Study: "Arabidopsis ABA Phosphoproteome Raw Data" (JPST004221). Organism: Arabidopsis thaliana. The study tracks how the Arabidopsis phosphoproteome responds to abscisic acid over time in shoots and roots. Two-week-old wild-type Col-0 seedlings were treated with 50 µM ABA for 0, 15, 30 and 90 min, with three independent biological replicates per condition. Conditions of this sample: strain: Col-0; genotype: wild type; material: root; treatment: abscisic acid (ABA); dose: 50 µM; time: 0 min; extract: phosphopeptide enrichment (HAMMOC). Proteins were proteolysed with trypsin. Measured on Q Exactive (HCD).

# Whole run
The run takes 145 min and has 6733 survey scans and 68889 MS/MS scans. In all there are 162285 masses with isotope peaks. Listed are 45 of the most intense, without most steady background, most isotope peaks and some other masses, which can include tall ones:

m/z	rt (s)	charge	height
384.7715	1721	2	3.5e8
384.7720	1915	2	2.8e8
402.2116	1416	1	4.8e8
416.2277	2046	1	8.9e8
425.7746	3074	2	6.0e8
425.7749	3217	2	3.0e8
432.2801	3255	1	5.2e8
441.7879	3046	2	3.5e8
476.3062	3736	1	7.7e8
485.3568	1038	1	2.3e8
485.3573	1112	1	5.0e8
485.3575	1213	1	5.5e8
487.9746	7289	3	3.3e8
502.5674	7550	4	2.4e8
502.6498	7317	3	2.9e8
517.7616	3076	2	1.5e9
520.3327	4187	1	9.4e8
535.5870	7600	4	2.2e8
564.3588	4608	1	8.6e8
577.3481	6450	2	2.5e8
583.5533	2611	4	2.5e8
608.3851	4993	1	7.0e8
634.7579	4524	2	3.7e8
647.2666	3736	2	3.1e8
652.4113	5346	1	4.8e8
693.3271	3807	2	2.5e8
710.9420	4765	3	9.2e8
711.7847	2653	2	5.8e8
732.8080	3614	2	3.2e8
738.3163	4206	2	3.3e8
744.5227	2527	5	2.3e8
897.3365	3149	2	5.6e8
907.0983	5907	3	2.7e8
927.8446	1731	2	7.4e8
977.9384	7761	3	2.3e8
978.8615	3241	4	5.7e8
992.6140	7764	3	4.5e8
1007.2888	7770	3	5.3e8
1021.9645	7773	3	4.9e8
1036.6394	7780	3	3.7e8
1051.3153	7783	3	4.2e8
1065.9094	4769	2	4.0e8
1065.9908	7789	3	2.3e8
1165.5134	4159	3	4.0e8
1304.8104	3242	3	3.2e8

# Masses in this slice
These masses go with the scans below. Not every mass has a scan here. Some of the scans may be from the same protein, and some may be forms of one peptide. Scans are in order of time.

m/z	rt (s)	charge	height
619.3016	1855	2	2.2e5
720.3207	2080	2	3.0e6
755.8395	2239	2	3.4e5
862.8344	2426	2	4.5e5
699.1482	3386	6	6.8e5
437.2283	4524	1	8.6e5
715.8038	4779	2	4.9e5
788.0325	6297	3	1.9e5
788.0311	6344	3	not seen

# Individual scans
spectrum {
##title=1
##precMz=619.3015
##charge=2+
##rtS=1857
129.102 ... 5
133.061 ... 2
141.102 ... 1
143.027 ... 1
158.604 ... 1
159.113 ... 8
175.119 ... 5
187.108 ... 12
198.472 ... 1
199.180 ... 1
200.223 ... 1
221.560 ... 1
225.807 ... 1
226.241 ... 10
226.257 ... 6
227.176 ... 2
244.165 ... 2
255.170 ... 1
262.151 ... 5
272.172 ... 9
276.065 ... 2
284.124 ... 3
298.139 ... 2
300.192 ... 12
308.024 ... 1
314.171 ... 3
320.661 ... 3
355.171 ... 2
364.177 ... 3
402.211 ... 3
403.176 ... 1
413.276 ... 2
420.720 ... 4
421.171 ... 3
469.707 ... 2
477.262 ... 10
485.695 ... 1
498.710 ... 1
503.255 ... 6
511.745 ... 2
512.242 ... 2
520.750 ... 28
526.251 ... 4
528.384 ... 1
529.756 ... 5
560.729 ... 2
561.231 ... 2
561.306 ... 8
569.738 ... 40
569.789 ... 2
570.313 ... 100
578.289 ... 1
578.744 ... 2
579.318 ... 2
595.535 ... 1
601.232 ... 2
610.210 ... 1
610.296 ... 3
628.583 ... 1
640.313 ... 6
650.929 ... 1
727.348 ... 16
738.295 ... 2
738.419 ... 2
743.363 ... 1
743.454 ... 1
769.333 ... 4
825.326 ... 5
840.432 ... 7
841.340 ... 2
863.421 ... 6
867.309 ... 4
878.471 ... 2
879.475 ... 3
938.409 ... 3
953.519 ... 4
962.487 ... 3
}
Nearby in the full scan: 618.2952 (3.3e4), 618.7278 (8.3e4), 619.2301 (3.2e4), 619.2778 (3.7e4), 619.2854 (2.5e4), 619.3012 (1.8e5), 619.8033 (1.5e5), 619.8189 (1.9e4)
Leading candidate: SVLLSHTAS(+79.97)SR (95%)
Protein: Formin-like protein 9 (FH9, Q8GX37)
Fragment ions: 159.113 a2; 175.119 y1; 187.108 b2; 199.180 int(LL-CO); 227.176 int(LL); 262.151 y2; 300.192 b3; 320.661 y6-H3PO4++; 364.177 y7-H3PO4++; 402.211 y4-H3PO4; 413.276 b4; 420.720 y8-H3PO4++; 469.707 y8++; 477.262 y9-H3PO4++; 503.255 y5-H3PO4; 526.251 y9++; 570.313 parent-H3PO4++; 601.232 y5; 610.296 parent-H2O++; 640.313 y6-H3PO4; 727.348 y7-H3PO4; 738.295 y6; 738.419 b7; 825.326 y7; 840.432 y8-H3PO4; 878.471 b9-H3PO4; 938.409 y8; 953.519 y9-H3PO4

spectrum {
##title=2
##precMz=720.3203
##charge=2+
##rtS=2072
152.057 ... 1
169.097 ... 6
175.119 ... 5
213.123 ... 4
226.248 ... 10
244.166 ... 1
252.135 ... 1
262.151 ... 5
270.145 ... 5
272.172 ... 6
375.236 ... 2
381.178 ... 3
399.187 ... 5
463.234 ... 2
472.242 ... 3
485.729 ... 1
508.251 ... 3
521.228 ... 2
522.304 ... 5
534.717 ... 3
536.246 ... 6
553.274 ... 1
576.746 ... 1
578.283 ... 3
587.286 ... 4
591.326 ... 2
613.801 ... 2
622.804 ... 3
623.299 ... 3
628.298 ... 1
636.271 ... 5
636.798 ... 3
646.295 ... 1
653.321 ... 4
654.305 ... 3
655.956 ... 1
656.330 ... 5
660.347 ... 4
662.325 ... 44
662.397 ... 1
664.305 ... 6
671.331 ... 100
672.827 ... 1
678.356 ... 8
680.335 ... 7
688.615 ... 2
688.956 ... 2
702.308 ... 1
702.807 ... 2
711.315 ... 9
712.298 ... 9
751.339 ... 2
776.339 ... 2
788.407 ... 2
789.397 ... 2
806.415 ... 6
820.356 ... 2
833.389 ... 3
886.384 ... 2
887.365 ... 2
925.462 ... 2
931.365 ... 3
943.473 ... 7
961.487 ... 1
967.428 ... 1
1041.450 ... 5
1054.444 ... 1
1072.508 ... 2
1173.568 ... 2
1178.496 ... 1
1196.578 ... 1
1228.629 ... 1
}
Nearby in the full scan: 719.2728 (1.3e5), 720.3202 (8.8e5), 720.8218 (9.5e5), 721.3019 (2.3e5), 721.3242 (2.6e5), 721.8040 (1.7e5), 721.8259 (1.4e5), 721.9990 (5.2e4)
Leading candidate: PATEHQSS(+79.97)FLSR (98%)
Protein: Uncharacterized protein (At4g11300, A0A178V1D1)
Fragment ions: 169.097 b2; 175.119 y1; 252.135 b3-H2O; 262.151 y2; 270.145 b3; 375.236 y3; 381.178 b4-H2O; 399.187 b4; 472.242 y8-H3PO4++; 508.251 a5; 521.228 y8++; 522.304 y4; 536.246 b5; 576.746 y9-H2O++; 587.286 y10-H3PO4++; 591.326 y5-H3PO4; 622.804 y11-H3PO4++; 636.271 y10++; 646.295 b6-H2O; 664.305 b6; 671.331 parent-H3PO4++; 678.356 y6-H3PO4; 711.315 parent-H2O++; 751.339 b7; 776.339 y6; 806.415 y7-H3PO4; 820.356 b8-H3PO4; 886.384 y7-H2O; 887.365 y7-NH3; 943.473 y8-H3PO4; 967.428 b9-H3PO4; 1041.450 y8; 1072.508 y9-H3PO4; 1173.568 y10-H3PO4; 1178.496 b10

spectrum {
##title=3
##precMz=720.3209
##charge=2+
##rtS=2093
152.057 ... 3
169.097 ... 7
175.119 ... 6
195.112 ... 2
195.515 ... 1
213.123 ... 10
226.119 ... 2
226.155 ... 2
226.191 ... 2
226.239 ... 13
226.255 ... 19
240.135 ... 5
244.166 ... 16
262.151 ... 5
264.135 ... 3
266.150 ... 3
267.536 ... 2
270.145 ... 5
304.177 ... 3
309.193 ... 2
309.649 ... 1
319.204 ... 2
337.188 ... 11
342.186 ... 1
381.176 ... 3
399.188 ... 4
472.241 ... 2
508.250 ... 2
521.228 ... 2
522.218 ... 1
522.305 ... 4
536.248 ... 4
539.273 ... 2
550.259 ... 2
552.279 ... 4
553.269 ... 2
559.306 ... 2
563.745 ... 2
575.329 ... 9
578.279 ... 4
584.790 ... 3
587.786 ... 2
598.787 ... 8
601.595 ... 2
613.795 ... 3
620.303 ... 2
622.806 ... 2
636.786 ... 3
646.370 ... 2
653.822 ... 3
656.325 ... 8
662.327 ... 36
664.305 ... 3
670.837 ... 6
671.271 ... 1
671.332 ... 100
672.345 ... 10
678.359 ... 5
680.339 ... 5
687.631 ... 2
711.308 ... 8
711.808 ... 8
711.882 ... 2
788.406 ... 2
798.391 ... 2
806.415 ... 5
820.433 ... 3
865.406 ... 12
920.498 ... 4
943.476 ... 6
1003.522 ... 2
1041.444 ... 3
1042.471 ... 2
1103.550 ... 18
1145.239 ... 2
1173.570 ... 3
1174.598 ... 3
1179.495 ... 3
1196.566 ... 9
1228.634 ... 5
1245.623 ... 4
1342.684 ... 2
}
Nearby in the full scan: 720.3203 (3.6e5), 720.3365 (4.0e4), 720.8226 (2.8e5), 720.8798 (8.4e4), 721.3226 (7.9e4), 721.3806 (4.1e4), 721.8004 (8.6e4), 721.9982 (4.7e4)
The same precursor as scan 2 and at about the same time. A modification may sit on another residue here, which would move the fragments between the two sites. Recurring here: that scan's b4, b5, b6, y1, y2, y4, y8 and y8++.
Leading candidate: PATEHQS(+79.97)SFLSR (60%); else PATEHQSS(+79.97)FLSR (35%)
Protein: Uncharacterized protein (At4g11300, A0A178V1D1)
Fragment ions, taking the likeliest candidate: 169.097 b2; 175.119 y1; 262.151 y2; 270.145 b3; 381.176 b4-H2O; 399.188 b4; 472.241 y8-H3PO4++; 508.250 a5; 521.228 y8++; 522.305 y4; 536.248 b5; 622.806 y11-H3PO4++; 664.305 b6; 671.332 parent-H3PO4++; 678.359 y6-H3PO4; 711.308 parent-H2O++; 711.808 parent-NH3++; 806.415 y7-H3PO4; 943.476 y8-H3PO4; 1041.444 y8; 1173.570 y10-H3PO4

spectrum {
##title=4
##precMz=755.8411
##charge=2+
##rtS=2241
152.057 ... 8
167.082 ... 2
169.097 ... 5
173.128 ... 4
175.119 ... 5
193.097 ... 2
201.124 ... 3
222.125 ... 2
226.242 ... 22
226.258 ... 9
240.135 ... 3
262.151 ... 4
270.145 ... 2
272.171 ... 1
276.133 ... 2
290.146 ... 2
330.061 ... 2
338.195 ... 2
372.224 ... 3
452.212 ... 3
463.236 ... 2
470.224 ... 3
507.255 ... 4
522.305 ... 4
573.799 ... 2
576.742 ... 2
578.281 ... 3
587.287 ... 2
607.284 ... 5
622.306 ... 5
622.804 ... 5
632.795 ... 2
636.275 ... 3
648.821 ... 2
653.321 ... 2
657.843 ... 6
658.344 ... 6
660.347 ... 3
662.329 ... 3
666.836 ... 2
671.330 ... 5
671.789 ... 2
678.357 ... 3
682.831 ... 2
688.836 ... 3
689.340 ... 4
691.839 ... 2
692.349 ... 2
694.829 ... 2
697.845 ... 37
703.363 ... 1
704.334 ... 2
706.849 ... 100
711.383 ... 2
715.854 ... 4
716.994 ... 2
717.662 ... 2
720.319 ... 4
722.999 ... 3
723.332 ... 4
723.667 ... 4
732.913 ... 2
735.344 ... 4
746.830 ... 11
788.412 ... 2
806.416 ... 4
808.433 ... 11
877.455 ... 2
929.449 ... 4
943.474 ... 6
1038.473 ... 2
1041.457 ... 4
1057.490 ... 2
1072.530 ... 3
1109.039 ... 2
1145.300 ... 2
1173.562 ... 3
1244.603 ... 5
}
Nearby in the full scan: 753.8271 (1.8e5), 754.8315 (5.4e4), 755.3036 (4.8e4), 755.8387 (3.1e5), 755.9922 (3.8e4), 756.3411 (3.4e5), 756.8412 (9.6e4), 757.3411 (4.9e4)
Relative to scan 2, this peptide measures about 71.04 Da heavier. Recurring here: scan 2's y1, y2, y4, y8 and y10++. Shifted by that mass: scan 2's b2 to 240.135 (b3 here), b4 to 470.224 (b5 here), b5 to 607.284 (b6 here), b6 to 735.344 (b7 here).
Leading candidate: APATEHQS(+79.97)SFLSR (60%); else APATEHQSS(+79.97)FLSR (35%)
Protein: Uncharacterized protein (At4g11300, A0A178V1D1)
Fragment ions, taking the likeliest candidate: 169.097 b2; 173.128 int(LS-CO); 175.119 y1; 201.124 int(LS); 222.125 b3-H2O; 240.135 b3; 262.151 y2; 270.145 int(PAT); 452.212 b5-H2O; 470.224 b5; 522.305 y4; 576.742 y9-H2O++; 587.287 y10-H3PO4++; 607.284 b6; 622.804 y11-H3PO4++; 636.275 y10++; 671.330 y12-H3PO4++; 671.789 y11++; 678.357 y6-H3PO4; 706.849 parent-H3PO4++; 720.319 y12++; 735.344 b7; 746.830 parent-H2O++; 806.416 y7-H3PO4; 943.474 y8-H3PO4; 1038.473 b10-H3PO4; 1041.457 y8; 1173.562 y10-H3PO4; 1244.603 y11-H3PO4

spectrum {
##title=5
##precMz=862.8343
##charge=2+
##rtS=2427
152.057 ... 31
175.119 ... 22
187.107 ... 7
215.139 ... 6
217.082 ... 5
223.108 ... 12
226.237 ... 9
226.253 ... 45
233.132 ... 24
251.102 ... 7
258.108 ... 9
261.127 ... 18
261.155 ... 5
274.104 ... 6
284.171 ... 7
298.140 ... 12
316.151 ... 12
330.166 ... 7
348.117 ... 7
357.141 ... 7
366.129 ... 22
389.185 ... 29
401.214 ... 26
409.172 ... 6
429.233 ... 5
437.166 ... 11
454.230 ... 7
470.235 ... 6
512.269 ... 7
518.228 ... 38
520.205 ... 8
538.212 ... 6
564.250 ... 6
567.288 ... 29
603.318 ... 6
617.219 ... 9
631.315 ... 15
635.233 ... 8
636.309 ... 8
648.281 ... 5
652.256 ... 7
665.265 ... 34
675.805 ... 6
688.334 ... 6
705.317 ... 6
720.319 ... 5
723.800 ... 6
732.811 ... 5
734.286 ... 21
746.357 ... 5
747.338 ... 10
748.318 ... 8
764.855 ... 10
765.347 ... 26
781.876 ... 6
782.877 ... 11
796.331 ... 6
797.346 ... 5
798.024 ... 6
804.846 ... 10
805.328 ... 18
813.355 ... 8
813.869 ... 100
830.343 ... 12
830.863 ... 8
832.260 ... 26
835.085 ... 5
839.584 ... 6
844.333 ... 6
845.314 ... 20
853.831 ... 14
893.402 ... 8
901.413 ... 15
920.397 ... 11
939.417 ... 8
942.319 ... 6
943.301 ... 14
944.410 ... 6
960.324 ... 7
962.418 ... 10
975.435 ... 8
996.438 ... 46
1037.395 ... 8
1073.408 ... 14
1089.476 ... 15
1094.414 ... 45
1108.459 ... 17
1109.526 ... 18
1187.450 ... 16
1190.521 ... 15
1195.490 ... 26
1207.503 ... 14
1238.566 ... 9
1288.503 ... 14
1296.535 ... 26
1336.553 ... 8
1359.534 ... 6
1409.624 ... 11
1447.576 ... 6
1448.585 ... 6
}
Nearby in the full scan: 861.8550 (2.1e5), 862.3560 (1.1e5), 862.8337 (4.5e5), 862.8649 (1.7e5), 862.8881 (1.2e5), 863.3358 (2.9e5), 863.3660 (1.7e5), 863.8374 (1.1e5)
Leading candidate: YSDATNLQS(+79.97)PS(+79.97)PER (99%)
Protein: Formin-like protein 9 (FH9, Q8GX37)
Fragment ions: 175.119 y1; 223.108 a2; 251.102 b2; 274.104 int(SDA); 348.117 b3-H2O; 366.129 b3; 401.214 y3; 409.172 a4; 437.166 b4; 470.235 y4-H3PO4; 520.205 b5-H2O; 538.212 b5; 567.288 y5-H3PO4; 635.233 b6-NH3; 652.256 b6; 665.265 y5; 734.286 y6-H3PO4; 747.338 b7-H2O; 748.318 b7-NH3; 765.347 b7; 832.260 y6; 853.831 parent-H2O++; 893.402 b8; 942.319 y7-H2O; 943.301 y7-NH3; 960.324 y7; 962.418 b9-H3PO4; 975.435 y8-H3PO4; 1073.408 y8; 1089.476 y9-H3PO4; 1187.450 y9; 1190.521 y10-H3PO4; 1288.503 y10; 1359.534 y11

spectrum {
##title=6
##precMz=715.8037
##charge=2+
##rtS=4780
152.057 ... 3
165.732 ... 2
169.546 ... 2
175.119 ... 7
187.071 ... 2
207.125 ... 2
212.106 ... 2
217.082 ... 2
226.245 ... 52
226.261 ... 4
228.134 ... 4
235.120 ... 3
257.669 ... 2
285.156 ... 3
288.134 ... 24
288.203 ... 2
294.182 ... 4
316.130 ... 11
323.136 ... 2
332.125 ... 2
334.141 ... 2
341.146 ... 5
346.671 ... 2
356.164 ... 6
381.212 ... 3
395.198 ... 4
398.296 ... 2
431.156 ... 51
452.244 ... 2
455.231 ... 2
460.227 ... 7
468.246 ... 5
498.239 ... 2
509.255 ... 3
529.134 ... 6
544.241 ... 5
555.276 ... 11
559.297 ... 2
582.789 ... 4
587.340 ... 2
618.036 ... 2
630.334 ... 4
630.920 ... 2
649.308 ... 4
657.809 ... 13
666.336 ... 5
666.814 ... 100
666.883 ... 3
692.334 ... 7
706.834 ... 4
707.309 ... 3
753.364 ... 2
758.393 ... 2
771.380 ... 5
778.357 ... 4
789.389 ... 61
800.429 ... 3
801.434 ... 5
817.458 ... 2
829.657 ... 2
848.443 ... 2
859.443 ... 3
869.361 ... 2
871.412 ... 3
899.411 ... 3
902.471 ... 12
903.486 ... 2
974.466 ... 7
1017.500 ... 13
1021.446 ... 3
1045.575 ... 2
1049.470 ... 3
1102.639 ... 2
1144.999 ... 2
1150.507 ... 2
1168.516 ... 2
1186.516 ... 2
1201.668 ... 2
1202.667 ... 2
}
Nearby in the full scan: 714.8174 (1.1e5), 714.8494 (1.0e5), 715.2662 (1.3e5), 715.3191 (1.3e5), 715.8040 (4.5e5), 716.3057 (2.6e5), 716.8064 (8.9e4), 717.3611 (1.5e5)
Leading candidate: (+42.01)-GS(+79.97)FDLPHSSSFK (99%)
Protein: 2-oxoadipate dioxygenase/decarboxylase (AT9943_LOCUS2270, A0A7G2DTF4)
Fragment ions: 207.125 int(PH-CO); 235.120 int(PH); 294.182 y2; 316.130 b3-H3PO4; 346.671 y6++; 381.212 y3; 395.198 y7++; 431.156 b4-H3PO4; 468.246 y4; 509.255 y9++; 529.134 b4; 544.241 b5-H3PO4; 555.276 y5; 582.789 y10++; 666.814 parent-H3PO4++; 692.334 y6; 771.380 y7-H2O; 778.357 b7-H3PO4; 789.389 y7; 902.471 y8; 1017.500 y9; 1186.516 b11-H3PO4

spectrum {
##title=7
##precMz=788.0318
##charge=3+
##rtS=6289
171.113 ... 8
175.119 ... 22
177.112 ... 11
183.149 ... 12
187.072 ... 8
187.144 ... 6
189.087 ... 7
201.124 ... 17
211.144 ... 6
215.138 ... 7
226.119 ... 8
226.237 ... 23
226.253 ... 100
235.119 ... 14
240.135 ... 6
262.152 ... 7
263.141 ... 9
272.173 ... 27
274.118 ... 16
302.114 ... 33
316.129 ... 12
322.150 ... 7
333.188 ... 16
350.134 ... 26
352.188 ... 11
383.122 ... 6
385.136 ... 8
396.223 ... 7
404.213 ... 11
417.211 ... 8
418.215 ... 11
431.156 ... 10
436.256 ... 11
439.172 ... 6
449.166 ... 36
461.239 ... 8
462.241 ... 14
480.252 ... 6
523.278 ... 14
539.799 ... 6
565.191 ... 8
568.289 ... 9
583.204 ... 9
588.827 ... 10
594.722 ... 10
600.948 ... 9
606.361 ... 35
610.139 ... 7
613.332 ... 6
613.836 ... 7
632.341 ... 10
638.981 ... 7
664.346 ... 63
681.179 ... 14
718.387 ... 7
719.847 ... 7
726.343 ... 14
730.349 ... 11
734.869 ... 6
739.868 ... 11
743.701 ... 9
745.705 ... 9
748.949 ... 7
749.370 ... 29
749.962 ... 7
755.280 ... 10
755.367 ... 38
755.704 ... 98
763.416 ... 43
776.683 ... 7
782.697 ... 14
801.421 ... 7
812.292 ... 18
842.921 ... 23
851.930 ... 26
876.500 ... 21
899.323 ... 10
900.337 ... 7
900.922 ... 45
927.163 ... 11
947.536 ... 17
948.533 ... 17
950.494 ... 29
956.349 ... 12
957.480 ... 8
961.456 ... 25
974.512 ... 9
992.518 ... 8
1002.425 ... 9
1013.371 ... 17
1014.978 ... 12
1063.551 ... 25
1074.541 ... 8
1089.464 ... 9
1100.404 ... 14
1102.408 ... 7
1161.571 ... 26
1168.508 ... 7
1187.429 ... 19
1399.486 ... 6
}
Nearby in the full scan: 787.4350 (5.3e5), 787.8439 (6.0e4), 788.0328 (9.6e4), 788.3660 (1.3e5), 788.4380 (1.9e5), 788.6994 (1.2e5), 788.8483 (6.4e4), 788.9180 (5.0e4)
Leading candidate: (+42.01)-GSFDLPHS(+79.97)SSFKGESEIFLR (40%); else (+42.01)-GSFDLPHSSS(+79.97)FKGESEIFLR (25%); else (+42.01)-GSFDLPHSS(+79.97)SFKGESEIFLR (25%)
Protein: 2-oxoadipate dioxygenase/decarboxylase (AT9943_LOCUS2270, A0A7G2DTF4)
Fragment ions, taking the likeliest candidate: 175.119 y1; 187.072 b2; 316.129 b3-H2O; 431.156 b4-H2O; 449.166 b4; 539.799 y9++; 613.332 y10++; 613.836 y10++ M+1; 734.869 y13-H3PO4++; 755.367 parent-H3PO4+++; 755.704 parent-H3PO4+++ M+1; 851.930 y15-H3PO4++; 900.922 y15++; 950.494 y8; 1014.978 y17++

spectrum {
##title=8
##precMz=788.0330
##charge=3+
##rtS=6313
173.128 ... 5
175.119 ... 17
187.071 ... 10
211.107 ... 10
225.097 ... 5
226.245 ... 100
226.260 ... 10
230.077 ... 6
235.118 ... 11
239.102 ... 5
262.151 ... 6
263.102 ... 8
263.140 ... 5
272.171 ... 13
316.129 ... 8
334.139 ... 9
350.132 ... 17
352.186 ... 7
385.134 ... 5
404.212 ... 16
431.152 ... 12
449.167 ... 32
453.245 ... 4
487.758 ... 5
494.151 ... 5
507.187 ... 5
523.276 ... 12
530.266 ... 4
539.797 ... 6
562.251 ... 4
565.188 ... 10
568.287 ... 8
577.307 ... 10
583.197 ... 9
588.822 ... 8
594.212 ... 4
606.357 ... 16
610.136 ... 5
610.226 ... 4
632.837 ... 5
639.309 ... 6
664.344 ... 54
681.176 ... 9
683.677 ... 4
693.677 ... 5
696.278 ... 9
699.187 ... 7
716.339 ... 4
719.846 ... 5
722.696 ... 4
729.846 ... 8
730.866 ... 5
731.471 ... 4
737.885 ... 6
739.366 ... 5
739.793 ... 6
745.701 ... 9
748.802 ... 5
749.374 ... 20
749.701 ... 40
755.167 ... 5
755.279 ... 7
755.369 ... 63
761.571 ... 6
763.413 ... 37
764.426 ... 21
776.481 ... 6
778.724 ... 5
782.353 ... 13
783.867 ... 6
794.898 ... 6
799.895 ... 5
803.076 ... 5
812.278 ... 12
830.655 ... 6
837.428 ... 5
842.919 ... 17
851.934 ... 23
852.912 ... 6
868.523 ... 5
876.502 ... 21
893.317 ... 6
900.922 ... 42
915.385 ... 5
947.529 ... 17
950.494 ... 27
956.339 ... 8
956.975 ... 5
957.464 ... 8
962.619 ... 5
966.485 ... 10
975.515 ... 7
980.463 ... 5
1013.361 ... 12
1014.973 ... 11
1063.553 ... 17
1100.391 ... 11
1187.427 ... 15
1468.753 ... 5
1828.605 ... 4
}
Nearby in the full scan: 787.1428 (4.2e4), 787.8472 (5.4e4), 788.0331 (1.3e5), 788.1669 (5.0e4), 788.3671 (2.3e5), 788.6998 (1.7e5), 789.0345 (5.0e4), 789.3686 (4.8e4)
Leading candidate: (+42.01)-GSFDLPHSSS(+79.97)FKGESEIFLR (35%); else (+42.01)-GSFDLPHS(+79.97)SSFKGESEIFLR (30%); else (+42.01)-GSFDLPHSS(+79.97)SFKGESEIFLR (25%)
Protein: 2-oxoadipate dioxygenase/decarboxylase (AT9943_LOCUS2270, A0A7G2DTF4)
Fragment ions, taking the likeliest candidate: 175.119 y1; 187.071 b2; 316.129 b3-H2O; 334.139 b3; 350.132 int(SFD); 431.152 b4-H2O; 449.167 b4; 539.797 y9++; 562.251 b5; 755.369 parent-H3PO4+++; 764.426 y6; 782.353 parent-NH3+++; 783.867 y13++; 851.934 y15-H3PO4++; 900.922 y15++; 950.494 y8; 957.464 y16++; 1014.973 y17++; 1468.753 y13-H3PO4

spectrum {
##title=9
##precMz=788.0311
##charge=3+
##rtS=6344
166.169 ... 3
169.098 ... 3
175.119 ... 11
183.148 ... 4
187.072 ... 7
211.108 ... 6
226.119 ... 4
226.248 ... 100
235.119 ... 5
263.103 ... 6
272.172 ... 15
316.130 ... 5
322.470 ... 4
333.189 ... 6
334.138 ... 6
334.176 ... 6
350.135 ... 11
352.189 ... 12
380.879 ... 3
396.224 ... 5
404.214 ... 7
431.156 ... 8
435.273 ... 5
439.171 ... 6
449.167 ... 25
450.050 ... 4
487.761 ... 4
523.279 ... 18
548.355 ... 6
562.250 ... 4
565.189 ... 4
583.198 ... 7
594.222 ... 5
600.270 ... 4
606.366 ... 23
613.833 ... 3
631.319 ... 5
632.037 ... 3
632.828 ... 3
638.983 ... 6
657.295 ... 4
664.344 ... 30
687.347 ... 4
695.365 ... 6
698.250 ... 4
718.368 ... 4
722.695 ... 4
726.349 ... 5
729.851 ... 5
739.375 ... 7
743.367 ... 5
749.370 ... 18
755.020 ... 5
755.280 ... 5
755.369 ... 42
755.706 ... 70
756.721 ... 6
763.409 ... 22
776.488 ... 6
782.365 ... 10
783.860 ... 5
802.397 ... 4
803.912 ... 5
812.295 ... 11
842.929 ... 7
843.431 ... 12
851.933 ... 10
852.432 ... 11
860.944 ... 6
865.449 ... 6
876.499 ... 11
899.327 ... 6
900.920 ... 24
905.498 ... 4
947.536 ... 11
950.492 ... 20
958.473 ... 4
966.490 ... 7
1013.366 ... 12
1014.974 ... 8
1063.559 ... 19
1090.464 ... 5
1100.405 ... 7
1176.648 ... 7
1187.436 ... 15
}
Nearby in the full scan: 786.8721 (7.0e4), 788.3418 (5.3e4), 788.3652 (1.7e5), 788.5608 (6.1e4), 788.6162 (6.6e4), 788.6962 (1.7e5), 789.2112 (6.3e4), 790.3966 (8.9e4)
Leading candidate: (+42.01)-GSFDLPHSSS(+79.97)FKGESEIFLR (35%); else (+42.01)-GSFDLPHS(+79.97)SSFKGESEIFLR (30%); else (+42.01)-GSFDLPHSS(+79.97)SFKGESEIFLR (20%)
Protein: 2-oxoadipate dioxygenase/decarboxylase (AT9943_LOCUS2270, A0A7G2DTF4)
Fragment ions, taking the likeliest candidate: 175.119 y1; 187.072 b2; 316.130 b3-H2O; 334.138 b3; 350.135 int(SFD); 431.156 b4-H2O; 435.273 y3; 449.167 b4; 548.355 y4; 562.250 b5; 755.020 y19+++; 755.369 parent-H3PO4+++; 755.706 parent-H3PO4+++ M+1; 782.365 parent-NH3+++; 783.860 y13++; 851.933 y15-H3PO4++; 852.432 y15-H3PO4++ M+1; 900.920 y15++; 950.492 y8; 1014.974 y17++

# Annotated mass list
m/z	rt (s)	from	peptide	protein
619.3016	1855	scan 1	SVLLSHTAS(+79.97)SR	FH9
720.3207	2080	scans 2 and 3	PATEHQSS(+79.97)FLSR	Uncharacterized protein (A0A178V1D1)
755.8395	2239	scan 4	APATEHQS(+79.97)SFLSR (site uncertain)	Uncharacterized protein (A0A178V1D1)
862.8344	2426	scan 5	YSDATNLQS(+79.97)PS(+79.97)PER	FH9
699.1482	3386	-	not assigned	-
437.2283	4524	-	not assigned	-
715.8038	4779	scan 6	(+42.01)-GS(+79.97)FDLPHSSSFK	2-oxoadipate dioxygenase/decarboxylase (A0A7G2DTF4)
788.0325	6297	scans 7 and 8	(+42.01)-GSFDLPHS(+79.97)SSFKGESEIFLR (site uncertain)	2-oxoadipate dioxygenase/decarboxylase (A0A7G2DTF4)
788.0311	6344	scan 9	(+42.01)-GSFDLPHSSS(+79.97)FKGESEIFLR (site uncertain)	2-oxoadipate dioxygenase/decarboxylase (A0A7G2DTF4)

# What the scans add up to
- Scans 1 and 5: 2 peptides of Formin-like protein 9 (FH9, Q8GX37). These scans cover residues 271-284 and 367-377 of its 782 residues.
- Scans 2, 3 and 4: 2 peptides of Uncharacterized protein (At4g11300, A0A178V1D1). These scans cover residues 2-14 of its 371 residues.
- Scans 6, 7, 8 and 9: 2 peptides of 2-oxoadipate dioxygenase/decarboxylase (AT9943_LOCUS2270, A0A7G2DTF4). These scans cover residues 314-333 of its 622 residues.